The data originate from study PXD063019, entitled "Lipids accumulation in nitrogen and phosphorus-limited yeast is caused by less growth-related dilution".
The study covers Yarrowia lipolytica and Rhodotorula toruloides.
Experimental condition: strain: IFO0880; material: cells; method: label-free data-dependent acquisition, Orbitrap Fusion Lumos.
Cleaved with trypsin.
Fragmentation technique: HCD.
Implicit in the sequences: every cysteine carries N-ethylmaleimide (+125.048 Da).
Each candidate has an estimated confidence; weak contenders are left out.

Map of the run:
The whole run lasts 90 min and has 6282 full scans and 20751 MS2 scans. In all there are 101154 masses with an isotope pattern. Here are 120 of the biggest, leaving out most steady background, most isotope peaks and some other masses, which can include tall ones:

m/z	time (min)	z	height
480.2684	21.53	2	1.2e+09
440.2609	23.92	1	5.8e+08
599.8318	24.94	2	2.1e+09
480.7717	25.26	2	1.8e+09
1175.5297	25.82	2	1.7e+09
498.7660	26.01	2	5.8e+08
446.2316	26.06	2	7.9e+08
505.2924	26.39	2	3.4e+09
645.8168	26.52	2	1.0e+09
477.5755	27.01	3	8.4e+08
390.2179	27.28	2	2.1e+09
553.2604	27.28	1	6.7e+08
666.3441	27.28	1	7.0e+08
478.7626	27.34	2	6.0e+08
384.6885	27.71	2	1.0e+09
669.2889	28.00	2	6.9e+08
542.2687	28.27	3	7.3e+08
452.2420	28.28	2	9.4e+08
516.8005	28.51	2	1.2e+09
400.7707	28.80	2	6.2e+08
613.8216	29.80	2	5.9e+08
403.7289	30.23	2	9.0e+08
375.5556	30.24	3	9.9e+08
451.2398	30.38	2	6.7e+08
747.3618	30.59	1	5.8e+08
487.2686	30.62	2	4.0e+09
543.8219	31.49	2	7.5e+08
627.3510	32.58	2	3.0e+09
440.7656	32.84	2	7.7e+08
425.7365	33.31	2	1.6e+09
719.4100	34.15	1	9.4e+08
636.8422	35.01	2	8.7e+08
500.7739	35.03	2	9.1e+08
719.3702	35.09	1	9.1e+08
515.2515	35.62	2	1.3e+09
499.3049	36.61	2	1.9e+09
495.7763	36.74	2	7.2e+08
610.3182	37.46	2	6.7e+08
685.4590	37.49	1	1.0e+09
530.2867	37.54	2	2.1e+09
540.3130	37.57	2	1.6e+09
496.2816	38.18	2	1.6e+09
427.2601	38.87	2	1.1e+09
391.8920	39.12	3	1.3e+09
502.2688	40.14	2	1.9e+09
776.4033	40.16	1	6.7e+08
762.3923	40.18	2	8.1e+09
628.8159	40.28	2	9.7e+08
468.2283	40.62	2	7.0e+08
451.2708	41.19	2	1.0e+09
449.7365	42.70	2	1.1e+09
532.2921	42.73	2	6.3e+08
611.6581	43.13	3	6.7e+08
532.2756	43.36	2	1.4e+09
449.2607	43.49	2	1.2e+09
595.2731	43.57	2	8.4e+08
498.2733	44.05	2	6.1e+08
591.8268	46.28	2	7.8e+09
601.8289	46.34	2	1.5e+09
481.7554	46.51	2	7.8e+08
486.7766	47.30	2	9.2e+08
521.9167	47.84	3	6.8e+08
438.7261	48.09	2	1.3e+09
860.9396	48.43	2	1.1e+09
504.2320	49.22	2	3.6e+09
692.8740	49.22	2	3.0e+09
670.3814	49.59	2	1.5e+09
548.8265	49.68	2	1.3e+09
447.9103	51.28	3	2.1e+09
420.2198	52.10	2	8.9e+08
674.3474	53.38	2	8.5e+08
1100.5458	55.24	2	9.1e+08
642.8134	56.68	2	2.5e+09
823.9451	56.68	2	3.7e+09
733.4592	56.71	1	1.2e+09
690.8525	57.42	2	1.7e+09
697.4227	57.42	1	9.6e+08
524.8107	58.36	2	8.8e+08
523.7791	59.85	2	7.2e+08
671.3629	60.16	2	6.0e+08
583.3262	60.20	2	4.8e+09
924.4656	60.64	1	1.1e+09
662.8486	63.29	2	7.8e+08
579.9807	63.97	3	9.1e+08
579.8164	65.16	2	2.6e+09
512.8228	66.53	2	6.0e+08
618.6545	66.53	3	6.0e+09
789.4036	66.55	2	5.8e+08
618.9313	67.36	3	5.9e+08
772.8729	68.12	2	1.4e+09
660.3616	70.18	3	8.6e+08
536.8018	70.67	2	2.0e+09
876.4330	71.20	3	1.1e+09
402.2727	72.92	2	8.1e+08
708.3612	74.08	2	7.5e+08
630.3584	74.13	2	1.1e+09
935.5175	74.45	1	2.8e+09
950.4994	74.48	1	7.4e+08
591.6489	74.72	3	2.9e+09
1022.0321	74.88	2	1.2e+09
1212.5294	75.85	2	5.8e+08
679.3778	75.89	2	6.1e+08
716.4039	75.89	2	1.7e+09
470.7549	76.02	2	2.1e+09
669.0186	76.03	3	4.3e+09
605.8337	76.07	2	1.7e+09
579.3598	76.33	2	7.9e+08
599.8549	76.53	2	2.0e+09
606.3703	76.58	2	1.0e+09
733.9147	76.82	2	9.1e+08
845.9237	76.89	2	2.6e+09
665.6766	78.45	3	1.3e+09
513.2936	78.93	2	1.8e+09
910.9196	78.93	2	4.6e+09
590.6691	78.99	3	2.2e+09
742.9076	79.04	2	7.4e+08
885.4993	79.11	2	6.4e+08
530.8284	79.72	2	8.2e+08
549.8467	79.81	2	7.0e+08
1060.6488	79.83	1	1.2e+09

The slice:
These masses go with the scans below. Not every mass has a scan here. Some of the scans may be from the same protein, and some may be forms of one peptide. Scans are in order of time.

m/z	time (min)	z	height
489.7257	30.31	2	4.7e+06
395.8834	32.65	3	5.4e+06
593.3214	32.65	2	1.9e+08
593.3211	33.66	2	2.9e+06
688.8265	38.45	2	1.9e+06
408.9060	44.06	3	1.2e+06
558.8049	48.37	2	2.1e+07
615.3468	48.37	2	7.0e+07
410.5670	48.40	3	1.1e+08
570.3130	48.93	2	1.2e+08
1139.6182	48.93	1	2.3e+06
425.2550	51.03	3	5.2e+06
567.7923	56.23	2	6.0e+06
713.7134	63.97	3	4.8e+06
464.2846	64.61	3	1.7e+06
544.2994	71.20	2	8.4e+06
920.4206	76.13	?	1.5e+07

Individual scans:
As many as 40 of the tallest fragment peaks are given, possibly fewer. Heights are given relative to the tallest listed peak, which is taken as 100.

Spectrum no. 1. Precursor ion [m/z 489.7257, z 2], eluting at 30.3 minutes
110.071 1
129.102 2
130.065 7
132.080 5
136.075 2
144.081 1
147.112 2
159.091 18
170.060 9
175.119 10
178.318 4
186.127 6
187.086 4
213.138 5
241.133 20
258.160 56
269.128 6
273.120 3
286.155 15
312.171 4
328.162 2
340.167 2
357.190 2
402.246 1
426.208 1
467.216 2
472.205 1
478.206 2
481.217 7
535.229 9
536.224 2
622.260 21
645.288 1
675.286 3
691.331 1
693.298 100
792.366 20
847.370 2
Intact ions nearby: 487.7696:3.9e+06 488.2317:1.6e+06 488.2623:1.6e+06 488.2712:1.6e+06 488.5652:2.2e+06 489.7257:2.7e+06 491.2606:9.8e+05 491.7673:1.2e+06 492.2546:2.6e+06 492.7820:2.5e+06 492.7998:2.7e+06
Proposed sequence: WVASGGMDR
Confidence: 99%
Protein: Ribosome biogenesis protein YTM1 (YTM1, A0A2T0AAQ5)
Peaks accounted for: [(175.119, "y1"), (478.206, "y4"), (535.229, "y5"), (622.260, "y6"), (693.298, "y7"), (792.366, "y8"), (286.155, "b2"), (357.190, "b3"), (273.120, "y2-NH3"), (675.286, "y7-H2O"), (426.208, "b4-H2O"), (258.160, "a2"), (481.217, "precursor-NH3++"), (159.091, "W immonium")]

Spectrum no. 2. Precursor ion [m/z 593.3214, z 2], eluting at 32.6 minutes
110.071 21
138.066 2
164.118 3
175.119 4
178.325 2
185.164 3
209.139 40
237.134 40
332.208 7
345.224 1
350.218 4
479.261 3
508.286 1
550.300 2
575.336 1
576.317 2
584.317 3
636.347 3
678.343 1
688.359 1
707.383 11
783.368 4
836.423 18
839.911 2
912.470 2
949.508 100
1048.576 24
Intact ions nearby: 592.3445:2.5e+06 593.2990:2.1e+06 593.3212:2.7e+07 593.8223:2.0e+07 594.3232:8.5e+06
Proposed sequence: HVLEAQYAVR
Confidence: 99%
Protein: Glutamate pyruvate transaminase (FGENESH: predicted gene_10.293, A0A0K3CM97)
Peaks accounted for: [(175.119, "y1"), (345.224, "y3"), (508.286, "y4"), (636.347, "y5"), (707.383, "y6"), (836.423, "y7"), (949.508, "y8"), (1048.576, "y9"), (237.134, "b2"), (350.218, "b3"), (479.261, "b4"), (550.300, "b5"), (332.208, "b3-H2O"), (209.139, "a2"), (584.317, "precursor-H2O++"), (110.071, "H immonium")]

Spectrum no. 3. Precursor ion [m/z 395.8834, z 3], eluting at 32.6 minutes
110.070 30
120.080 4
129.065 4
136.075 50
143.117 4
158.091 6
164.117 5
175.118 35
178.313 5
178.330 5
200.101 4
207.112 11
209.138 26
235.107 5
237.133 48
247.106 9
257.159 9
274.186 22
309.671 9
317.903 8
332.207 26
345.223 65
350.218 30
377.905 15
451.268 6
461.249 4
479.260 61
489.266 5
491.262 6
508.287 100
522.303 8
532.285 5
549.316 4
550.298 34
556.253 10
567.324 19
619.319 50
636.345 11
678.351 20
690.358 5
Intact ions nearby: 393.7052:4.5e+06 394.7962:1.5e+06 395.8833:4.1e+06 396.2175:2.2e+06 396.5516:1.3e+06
The same neutral mass as scan 2, in a different charge state and at about the same time. The peaks in common include that scan's b2, b3, b4, b5, y1, y3, y4 and y5.
Proposed sequence: HVLEAQYAVR
Confidence: 99%
Protein: Glutamate pyruvate transaminase (FGENESH: predicted gene_10.293, A0A0K3CM97)
Peaks accounted for: [(175.118, "y1"), (274.186, "y2"), (345.223, "y3"), (508.287, "y4"), (636.345, "y5"), (237.133, "b2"), (350.218, "b3"), (479.260, "b4"), (550.298, "b5"), (678.351, "b6"), (158.091, "y1-NH3"), (257.159, "y2-NH3"), (491.262, "y4-NH3"), (619.319, "y5-NH3"), (690.358, "y6-NH3"), (332.207, "b3-H2O"), (461.249, "b4-H2O"), (532.285, "b5-H2O"), (209.138, "a2"), (451.268, "a4"), (522.303, "a5"), (200.101, "int(AQ)"), (207.112, "int(YA-CO)"), (235.107, "int(YA)"), (110.070, "H immonium"), (136.075, "Y immonium")]

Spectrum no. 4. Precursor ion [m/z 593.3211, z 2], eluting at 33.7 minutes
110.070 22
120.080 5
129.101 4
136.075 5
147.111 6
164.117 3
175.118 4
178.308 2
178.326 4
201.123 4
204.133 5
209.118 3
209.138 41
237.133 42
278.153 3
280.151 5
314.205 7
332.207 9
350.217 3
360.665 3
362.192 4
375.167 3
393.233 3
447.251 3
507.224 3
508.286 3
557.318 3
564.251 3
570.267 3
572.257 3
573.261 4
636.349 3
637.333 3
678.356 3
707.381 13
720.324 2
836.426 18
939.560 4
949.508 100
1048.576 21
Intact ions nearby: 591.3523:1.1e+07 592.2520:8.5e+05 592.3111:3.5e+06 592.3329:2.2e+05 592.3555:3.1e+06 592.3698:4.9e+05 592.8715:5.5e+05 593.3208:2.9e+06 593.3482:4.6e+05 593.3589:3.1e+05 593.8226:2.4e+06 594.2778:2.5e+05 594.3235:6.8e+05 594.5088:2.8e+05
Same precursor as scan 2. Recurring here: scan 2's b3, y1, y4, y5, y6, y7, y8 and y9.
Proposed sequence: HVLEAQYAVR
Confidence: 99%
Protein: Glutamate pyruvate transaminase (FGENESH: predicted gene_10.293, A0A0K3CM97)
Peaks accounted for: [(175.118, "y1"), (508.286, "y4"), (636.349, "y5"), (707.381, "y6"), (836.426, "y7"), (949.508, "y8"), (1048.576, "y9"), (237.133, "b2"), (350.217, "b3"), (678.356, "b6"), (332.207, "b3-H2O"), (209.138, "a2"), (110.070, "H immonium"), (136.075, "Y immonium")]

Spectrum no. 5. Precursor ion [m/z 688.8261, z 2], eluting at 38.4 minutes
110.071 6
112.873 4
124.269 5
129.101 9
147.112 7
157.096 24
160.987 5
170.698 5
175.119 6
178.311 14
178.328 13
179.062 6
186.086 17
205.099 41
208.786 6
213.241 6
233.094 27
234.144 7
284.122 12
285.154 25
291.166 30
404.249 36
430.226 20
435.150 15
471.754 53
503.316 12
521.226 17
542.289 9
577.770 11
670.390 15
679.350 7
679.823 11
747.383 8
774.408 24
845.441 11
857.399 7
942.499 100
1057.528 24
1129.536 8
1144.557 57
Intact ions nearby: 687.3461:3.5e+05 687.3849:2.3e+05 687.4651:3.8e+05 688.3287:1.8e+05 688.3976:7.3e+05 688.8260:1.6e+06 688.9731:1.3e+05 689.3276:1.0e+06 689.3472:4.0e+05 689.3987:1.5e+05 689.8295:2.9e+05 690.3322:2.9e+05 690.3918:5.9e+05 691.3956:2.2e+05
Proposed sequence: TMSDPAGNESIVR
Confidence: 99%
Protein: Transport protein particle complex subunit (FGENESH: predicted gene_3.504, A0A0K3CC45)
Peaks accounted for: [(175.119, "y1"), (774.408, "y7"), (845.441, "y8"), (942.499, "y9"), (471.754, "y9++"), (1057.528, "y10"), (1144.557, "y11"), (233.094, "b2"), (435.150, "b4"), (205.099, "a2"), (679.823, "precursor-H2O++"), (284.122, "int(DPA)")]

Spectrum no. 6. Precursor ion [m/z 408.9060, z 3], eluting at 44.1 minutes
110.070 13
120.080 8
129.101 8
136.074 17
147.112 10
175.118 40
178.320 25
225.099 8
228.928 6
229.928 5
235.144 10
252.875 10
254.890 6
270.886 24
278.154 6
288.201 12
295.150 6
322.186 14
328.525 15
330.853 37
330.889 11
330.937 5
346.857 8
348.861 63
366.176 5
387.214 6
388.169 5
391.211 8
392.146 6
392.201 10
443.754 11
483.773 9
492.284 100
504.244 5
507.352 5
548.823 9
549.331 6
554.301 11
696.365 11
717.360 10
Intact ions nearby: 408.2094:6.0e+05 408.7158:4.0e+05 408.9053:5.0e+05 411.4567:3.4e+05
Proposed sequence: GAIPLRAEELR
Confidence: 95%
Protein: Glutamate pyruvate transaminase (FGENESH: predicted gene_10.293, A0A0K3CM97)
Peaks accounted for: [(175.118, "y1"), (288.201, "y2"), (387.214, "y6++"), (443.754, "y7++"), (492.284, "y8++"), (328.525, "y8+++"), (548.823, "y9++"), (483.773, "y8-NH3++"), (696.365, "int(PLRAEE)")]

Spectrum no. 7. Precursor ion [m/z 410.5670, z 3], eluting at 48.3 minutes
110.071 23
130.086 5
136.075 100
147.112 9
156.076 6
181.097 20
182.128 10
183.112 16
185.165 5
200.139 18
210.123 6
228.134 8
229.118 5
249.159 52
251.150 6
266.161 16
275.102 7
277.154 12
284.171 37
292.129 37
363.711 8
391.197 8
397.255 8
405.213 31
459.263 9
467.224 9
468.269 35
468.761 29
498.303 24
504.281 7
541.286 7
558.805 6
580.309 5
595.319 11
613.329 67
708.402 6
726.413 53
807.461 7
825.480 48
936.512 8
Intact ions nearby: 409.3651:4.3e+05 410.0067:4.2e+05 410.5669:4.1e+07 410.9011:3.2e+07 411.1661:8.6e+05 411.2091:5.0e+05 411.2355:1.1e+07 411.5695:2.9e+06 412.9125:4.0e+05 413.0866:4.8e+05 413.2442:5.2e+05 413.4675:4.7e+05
Proposed sequence: LYQVIDTLHK
Confidence: 99%
Protein: BY PROTMAP: gi|472583546|gb|EMS21179.1| DNA/RNA helicase, DEAD/DEAH box type [Rhodosporidium toruloides NP11] gi|647396907|emb|CDR39593.1| RHTO0S04e06854g1_1 [Rhodosporidium toruloides] (FGENESH: predicted gene_1.276, A0A0K3C7H4)
Peaks accounted for: [(147.112, "y1"), (284.171, "y2"), (397.255, "y3"), (498.303, "y4"), (613.329, "y5"), (726.413, "y6"), (363.711, "y6++"), (825.480, "y7"), (558.805, "y9++"), (277.154, "b2"), (405.213, "b3"), (504.281, "b4"), (130.086, "y1-NH3"), (266.161, "y2-H2O"), (595.319, "y5-H2O"), (708.402, "y6-H2O"), (936.512, "y8-NH3"), (468.269, "y8-H2O++"), (468.761, "y8-NH3++"), (249.159, "a2"), (200.139, "int(QV-CO)"), (228.134, "int(QV)"), (229.118, "int(ID)"), (251.150, "int(LH)"), (292.129, "int(YQ)"), (391.197, "int(YQV)"), (467.224, "int(DTLH)"), (110.071, "H immonium"), (136.075, "Y immonium")]

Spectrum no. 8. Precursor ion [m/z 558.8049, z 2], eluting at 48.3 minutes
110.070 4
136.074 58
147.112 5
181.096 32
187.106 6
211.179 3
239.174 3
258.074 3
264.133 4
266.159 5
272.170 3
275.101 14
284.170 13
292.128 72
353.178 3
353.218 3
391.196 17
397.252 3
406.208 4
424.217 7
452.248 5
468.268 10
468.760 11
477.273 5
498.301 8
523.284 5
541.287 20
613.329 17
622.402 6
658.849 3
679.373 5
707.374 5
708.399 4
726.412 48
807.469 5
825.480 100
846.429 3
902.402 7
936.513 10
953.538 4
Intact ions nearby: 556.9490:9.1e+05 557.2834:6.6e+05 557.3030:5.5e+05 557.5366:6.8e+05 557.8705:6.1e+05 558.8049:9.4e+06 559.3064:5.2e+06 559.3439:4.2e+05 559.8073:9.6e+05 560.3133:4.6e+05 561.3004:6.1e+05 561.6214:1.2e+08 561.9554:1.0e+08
Compared with scan 7, this peptide measures about 113.08 Da lighter. The peaks in common include scan 7's y1, y2, y3, y4, y5, y6 and y7. Moved by the same mass: that scan's b3 to 292.128 (b2 here), b4 to 391.196 (b3 here).
Proposed sequence: YQVIDTLHK
Confidence: 99%
Protein: BY PROTMAP: gi|472583546|gb|EMS21179.1| DNA/RNA helicase, DEAD/DEAH box type [Rhodosporidium toruloides NP11] gi|647396907|emb|CDR39593.1| RHTO0S04e06854g1_1 [Rhodosporidium toruloides] (FGENESH: predicted gene_1.276, A0A0K3C7H4)
Peaks accounted for: [(147.112, "y1"), (284.170, "y2"), (397.252, "y3"), (498.301, "y4"), (613.329, "y5"), (726.412, "y6"), (825.480, "y7"), (953.538, "y8"), (477.273, "y8++"), (292.128, "b2"), (391.196, "b3"), (266.159, "y2-H2O"), (708.399, "y6-H2O"), (807.469, "y7-H2O"), (936.513, "y8-NH3"), (468.268, "y8-H2O++"), (468.760, "y8-NH3++"), (275.101, "b2-NH3"), (264.133, "a2"), (110.070, "H immonium"), (136.074, "Y immonium")]

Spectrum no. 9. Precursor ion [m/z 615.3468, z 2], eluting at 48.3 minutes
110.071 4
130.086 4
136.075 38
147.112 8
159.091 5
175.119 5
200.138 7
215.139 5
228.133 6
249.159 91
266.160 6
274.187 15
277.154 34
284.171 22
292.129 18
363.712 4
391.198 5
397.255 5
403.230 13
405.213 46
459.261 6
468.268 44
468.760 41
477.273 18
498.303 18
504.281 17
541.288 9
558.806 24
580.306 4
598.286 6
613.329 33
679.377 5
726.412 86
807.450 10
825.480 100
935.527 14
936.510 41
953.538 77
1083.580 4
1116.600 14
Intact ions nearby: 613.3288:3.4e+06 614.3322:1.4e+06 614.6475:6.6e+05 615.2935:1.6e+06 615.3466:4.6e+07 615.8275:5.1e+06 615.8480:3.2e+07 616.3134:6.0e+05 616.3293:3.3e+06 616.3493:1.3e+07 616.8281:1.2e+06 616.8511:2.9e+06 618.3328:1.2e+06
The same neutral mass as scan 7, at another charge and at about the same time. The peaks in common include scan 7's y2, y3, y4, y5, y6, y6++, y7 and y9++.
Proposed sequence: LYQVIDTLHK
Confidence: 99%
Protein: BY PROTMAP: gi|472583546|gb|EMS21179.1| DNA/RNA helicase, DEAD/DEAH box type [Rhodosporidium toruloides NP11] gi|647396907|emb|CDR39593.1| RHTO0S04e06854g1_1 [Rhodosporidium toruloides] (FGENESH: predicted gene_1.276, A0A0K3C7H4)
Peaks accounted for: [(147.112, "y1"), (284.171, "y2"), (397.255, "y3"), (498.303, "y4"), (613.329, "y5"), (726.412, "y6"), (363.712, "y6++"), (825.480, "y7"), (953.538, "y8"), (477.273, "y8++"), (1116.600, "y9"), (558.806, "y9++"), (277.154, "b2"), (405.213, "b3"), (504.281, "b4"), (1083.580, "b9"), (130.086, "y1-NH3"), (266.160, "y2-H2O"), (935.527, "y8-H2O"), (936.510, "y8-NH3"), (468.268, "y8-H2O++"), (468.760, "y8-NH3++"), (249.159, "a2"), (200.138, "int(QV-CO)"), (215.139, "int(TL)"), (228.133, "int(QV)"), (292.129, "int(YQ)"), (391.198, "int(YQV)"), (110.071, "H immonium"), (136.075, "Y immonium")]

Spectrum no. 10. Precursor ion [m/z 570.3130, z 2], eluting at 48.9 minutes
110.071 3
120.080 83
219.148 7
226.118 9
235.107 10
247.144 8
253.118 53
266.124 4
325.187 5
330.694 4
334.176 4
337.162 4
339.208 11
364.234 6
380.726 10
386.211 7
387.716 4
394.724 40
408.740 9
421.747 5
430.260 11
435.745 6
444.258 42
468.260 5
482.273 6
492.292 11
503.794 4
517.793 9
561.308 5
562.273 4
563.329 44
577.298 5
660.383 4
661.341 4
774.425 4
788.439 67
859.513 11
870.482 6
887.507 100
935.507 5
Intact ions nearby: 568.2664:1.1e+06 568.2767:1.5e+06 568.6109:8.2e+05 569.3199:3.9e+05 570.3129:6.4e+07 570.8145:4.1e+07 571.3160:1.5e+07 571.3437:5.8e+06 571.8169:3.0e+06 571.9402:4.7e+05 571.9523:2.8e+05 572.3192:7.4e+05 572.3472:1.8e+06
Proposed sequence: LLHQAPQVFS
Confidence: 99%
Protein: aspartate kinase (RHTO0S_10e05798g, A0A061B704)
Peaks accounted for: [(253.118, "y2"), (577.298, "y5"), (364.234, "b3"), (492.292, "b4"), (563.329, "b5"), (660.383, "b6"), (330.694, "b6++"), (788.439, "b7"), (394.724, "b7++"), (887.507, "b8"), (444.258, "b8++"), (517.793, "b9++"), (235.107, "y2-H2O"), (334.176, "y3-H2O"), (386.211, "b7-NH3++"), (870.482, "b8-NH3"), (435.745, "b8-NH3++"), (859.513, "a8"), (561.308, "precursor-H2O++"), (219.148, "int(VF-CO)"), (226.118, "int(PQ)"), (247.144, "int(VF)"), (266.124, "int(HQ)"), (325.187, "int(PQV)"), (337.162, "int(HQA)"), (110.071, "H immonium"), (120.080, "F immonium")]

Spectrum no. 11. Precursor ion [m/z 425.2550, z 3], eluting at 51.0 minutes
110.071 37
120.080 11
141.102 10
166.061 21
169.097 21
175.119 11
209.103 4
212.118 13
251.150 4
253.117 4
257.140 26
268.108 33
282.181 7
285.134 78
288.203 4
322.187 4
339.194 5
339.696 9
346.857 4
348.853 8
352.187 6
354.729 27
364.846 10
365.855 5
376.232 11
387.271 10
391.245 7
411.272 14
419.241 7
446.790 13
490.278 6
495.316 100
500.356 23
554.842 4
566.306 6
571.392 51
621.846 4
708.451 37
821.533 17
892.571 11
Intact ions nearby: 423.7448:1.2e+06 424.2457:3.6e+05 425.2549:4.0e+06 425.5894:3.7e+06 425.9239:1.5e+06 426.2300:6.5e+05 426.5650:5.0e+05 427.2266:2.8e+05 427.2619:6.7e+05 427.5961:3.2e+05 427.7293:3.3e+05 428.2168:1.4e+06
Proposed sequence: FHPALHALVLR
Confidence: 99%
Protein: FAD/NAD(P)-binding domain-containing protein (AAT19DRAFT_11240, A0A2S9ZXM9)
Peaks accounted for: [(175.119, "y1"), (288.203, "y2"), (387.271, "y3"), (500.356, "y4"), (571.392, "y5"), (708.451, "y6"), (354.729, "y6++"), (821.533, "y7"), (411.272, "y7++"), (892.571, "y8"), (446.790, "y8++"), (495.316, "y9++"), (376.232, "y10+++"), (285.134, "b2"), (566.306, "b5"), (352.187, "b6++"), (257.140, "a2"), (141.102, "int(PA-CO)"), (169.097, "int(PA)"), (209.103, "int(HA)"), (251.150, "int(LH)"), (282.181, "int(PAL)"), (322.187, "int(ALH)"), (419.241, "int(HPAL)"), (490.278, "int(PALHA)"), (110.071, "H immonium"), (120.080, "F immonium")]

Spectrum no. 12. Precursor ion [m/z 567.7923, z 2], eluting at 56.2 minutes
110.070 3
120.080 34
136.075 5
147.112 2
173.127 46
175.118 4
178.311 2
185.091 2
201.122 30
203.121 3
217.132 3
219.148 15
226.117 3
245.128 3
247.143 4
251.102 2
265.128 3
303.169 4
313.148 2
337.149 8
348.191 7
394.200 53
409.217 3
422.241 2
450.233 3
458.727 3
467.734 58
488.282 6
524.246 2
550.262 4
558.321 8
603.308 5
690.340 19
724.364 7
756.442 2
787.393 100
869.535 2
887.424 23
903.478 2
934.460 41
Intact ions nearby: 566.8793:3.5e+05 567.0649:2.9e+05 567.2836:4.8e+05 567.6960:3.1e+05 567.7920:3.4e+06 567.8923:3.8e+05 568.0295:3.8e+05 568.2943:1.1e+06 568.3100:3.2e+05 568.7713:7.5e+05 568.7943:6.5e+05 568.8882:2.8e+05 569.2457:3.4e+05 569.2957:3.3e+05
Proposed sequence: SIFPSDAIER
Confidence: 99%
Protein: Glutamate pyruvate transaminase (FGENESH: predicted gene_10.293, A0A0K3CM97)
Peaks accounted for: [(175.118, "y1"), (488.282, "y4"), (603.308, "y5"), (690.340, "y6"), (787.393, "y7"), (394.200, "y7++"), (934.460, "y8"), (467.734, "y8++"), (201.122, "b2"), (348.191, "b3"), (458.727, "y8-H2O++"), (173.127, "a2"), (185.091, "int(PS)"), (217.132, "int(FP-CO)"), (245.128, "int(FP)"), (120.080, "F immonium")]

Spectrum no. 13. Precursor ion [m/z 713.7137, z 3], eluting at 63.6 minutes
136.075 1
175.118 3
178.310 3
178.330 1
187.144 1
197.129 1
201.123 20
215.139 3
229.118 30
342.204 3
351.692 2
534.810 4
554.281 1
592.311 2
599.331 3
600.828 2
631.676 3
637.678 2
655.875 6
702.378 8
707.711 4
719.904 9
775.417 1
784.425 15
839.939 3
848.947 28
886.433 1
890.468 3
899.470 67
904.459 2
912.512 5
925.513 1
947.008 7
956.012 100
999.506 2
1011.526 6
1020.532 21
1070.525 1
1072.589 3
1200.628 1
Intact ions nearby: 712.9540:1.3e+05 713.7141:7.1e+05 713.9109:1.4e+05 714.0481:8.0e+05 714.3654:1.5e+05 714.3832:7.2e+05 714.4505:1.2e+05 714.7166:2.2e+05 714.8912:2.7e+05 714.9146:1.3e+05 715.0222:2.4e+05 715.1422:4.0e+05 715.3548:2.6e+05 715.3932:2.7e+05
Proposed sequence: VELTEEQLERPIPSLTER
Confidence: 99%
Protein: Transport protein particle complex subunit (FGENESH: predicted gene_3.504, A0A0K3CC45)
Peaks accounted for: [(175.118, "y1"), (702.378, "y6"), (351.692, "y6++"), (912.512, "y8"), (534.810, "y9++"), (599.331, "y10++"), (655.875, "y11++"), (719.904, "y12++"), (784.425, "y13++"), (848.947, "y14++"), (899.470, "y15++"), (956.012, "y16++"), (637.678, "y16+++"), (1020.532, "y17++"), (229.118, "b2"), (342.204, "b3"), (775.417, "y13-H2O++"), (839.939, "y14-H2O++"), (890.468, "y15-H2O++"), (947.008, "y16-H2O++"), (1011.526, "y17-H2O++"), (554.281, "b5-H2O"), (201.123, "a2"), (707.711, "precursor-H2O+++"), (187.144, "int(LT-CO)"), (197.129, "int(LT-H2O)"), (215.139, "int(LT)")]

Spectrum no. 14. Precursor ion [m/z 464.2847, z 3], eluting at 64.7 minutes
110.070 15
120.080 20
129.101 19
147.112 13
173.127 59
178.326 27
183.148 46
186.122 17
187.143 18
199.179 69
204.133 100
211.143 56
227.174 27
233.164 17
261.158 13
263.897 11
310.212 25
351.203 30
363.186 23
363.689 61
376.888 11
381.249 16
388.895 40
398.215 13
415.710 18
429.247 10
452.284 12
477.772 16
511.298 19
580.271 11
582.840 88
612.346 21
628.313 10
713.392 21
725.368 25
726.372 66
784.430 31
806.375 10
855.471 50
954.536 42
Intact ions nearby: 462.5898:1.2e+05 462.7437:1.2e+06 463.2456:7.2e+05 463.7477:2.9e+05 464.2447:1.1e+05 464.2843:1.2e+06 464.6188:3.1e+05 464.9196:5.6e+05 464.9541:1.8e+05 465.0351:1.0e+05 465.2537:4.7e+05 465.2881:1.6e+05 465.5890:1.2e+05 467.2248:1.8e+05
Proposed sequence: ILPLVAATTLGHGK
Confidence: 50%
Not ruled out: LLPLVAATTLGHGK 50%
Protein: Carboxymuconolactone decarboxylase-like domain-containing protein (FGENESH: predicted gene_17.30, A0A0K3CVI4)
Peaks accounted for (top candidate): [(147.112, "y1"), (204.133, "y2"), (398.215, "y4"), (511.298, "y5"), (612.346, "y6"), (713.392, "y7"), (784.430, "y8"), (855.471, "y9"), (954.536, "y10"), (477.772, "y10++"), (582.840, "y12++"), (388.895, "y12+++"), (227.174, "b2"), (129.101, "y1-H2O"), (186.122, "y2-H2O"), (199.179, "a2"), (183.148, "int(LP-CO)"), (211.143, "int(LP)"), (310.212, "int(PLV)"), (381.249, "int(PLVA)"), (452.284, "int(PLVAA)"), (110.070, "H immonium")]

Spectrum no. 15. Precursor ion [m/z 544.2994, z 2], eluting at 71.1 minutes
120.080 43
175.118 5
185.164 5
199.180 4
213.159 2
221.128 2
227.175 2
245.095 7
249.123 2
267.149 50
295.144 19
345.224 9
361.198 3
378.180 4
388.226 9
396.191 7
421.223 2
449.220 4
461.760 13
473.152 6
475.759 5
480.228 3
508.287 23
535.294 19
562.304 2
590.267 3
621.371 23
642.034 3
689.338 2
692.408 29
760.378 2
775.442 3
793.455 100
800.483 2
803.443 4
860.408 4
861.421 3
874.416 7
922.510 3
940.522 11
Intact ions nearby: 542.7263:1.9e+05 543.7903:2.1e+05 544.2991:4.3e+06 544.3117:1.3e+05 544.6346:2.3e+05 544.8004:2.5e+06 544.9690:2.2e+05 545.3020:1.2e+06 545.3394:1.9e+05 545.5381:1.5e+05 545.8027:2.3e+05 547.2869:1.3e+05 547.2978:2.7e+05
Proposed sequence: FFTALYGIR
Confidence: 99%
Protein: mitochondrial intermediate peptidase (AAT19DRAFT_10738, A0A2S9ZZK0)
Peaks accounted for: [(175.118, "y1"), (345.224, "y3"), (508.287, "y4"), (621.371, "y5"), (692.408, "y6"), (793.455, "y7"), (940.522, "y8"), (295.144, "b2"), (396.191, "b3"), (775.442, "y7-H2O"), (388.226, "y7-H2O++"), (922.510, "y8-H2O"), (461.760, "y8-H2O++"), (378.180, "b3-H2O"), (449.220, "b4-H2O"), (562.304, "b5-H2O"), (267.149, "a2"), (535.294, "precursor-H2O++"), (221.128, "int(FT-CO)"), (249.123, "int(FT)"), (120.080, "F immonium")]

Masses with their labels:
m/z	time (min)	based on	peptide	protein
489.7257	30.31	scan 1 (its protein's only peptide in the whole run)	WVASGGMDR	YTM1 (rests on one peptide)
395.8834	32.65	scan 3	HVLEAQYAVR	Glutamate pyruvate transaminase (A0A0K3CM97)
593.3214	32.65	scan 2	HVLEAQYAVR	Glutamate pyruvate transaminase (A0A0K3CM97)
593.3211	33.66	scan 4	HVLEAQYAVR	Glutamate pyruvate transaminase (A0A0K3CM97)
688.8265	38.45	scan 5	TMSDPAGNESIVR	Transport protein particle complex subunit (A0A0K3CC45)
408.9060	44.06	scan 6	GAIPLRAEELR	Glutamate pyruvate transaminase (A0A0K3CM97)
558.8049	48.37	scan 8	YQVIDTLHK	BY PROTMAP: gi|472583546|gb|EMS21179.1| DNA/RNA helicase, DEAD/DEAH box type [Rhodosporidium toruloides NP11] gi|647396907|emb|CDR39593.1| RHTO0S04e06854g1_1 [Rhodosporidium toruloides] (A0A0K3C7H4)
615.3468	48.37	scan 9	LYQVIDTLHK	BY PROTMAP: gi|472583546|gb|EMS21179.1| DNA/RNA helicase, DEAD/DEAH box type [Rhodosporidium toruloides NP11] gi|647396907|emb|CDR39593.1| RHTO0S04e06854g1_1 [Rhodosporidium toruloides] (A0A0K3C7H4)
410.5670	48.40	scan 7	LYQVIDTLHK	BY PROTMAP: gi|472583546|gb|EMS21179.1| DNA/RNA helicase, DEAD/DEAH box type [Rhodosporidium toruloides NP11] gi|647396907|emb|CDR39593.1| RHTO0S04e06854g1_1 [Rhodosporidium toruloides] (A0A0K3C7H4)
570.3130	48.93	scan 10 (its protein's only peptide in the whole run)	LLHQAPQVFS	aspartate kinase (A0A061B704) (rests on one peptide)
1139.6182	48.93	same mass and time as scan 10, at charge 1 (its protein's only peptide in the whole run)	LLHQAPQVFS	aspartate kinase (A0A061B704) (rests on one peptide)
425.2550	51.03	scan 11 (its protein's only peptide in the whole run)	FHPALHALVLR	FAD/NAD(P)-binding domain-containing protein (A0A2S9ZXM9) (rests on one peptide)
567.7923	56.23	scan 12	SIFPSDAIER	Glutamate pyruvate transaminase (A0A0K3CM97)
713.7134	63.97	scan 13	VELTEEQLERPIPSLTER	Transport protein particle complex subunit (A0A0K3CC45)
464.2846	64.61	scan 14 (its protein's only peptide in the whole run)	ILPLVAATTLGHGK (I or L uncertain)	Carboxymuconolactone decarboxylase-like domain-containing protein (A0A0K3CVI4) (rests on one peptide)
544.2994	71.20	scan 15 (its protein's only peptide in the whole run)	FFTALYGIR	mitochondrial intermediate peptidase (A0A2S9ZZK0) (rests on one peptide)
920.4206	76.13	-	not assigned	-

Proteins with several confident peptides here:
- Scans 2, 3, 4, 6 and 12: 3 peptides of Glutamate pyruvate transaminase (FGENESH: predicted gene_10.293, A0A0K3CM97). These scans cover residues 64-84 and 140-149 of its 531 residues.
- Scans 5 and 13: 2 peptides of Transport protein particle complex subunit (FGENESH: predicted gene_3.504, A0A0K3CC45). These scans cover residues 625-637 and 1205-1222 of its 1432 residues.
- Scans 7, 8 and 9: 2 peptides of BY PROTMAP: gi|472583546|gb|EMS21179.1| DNA/RNA helicase, DEAD/DEAH box type [Rhodosporidium toruloides NP11] gi|647396907|emb|CDR39593.1| RHTO0S04e06854g1_1 [Rhodosporidium toruloides] (FGENESH: predicted gene_1.276, A0A0K3C7H4). These scans cover residues 1811-1820 of its 1831 residues.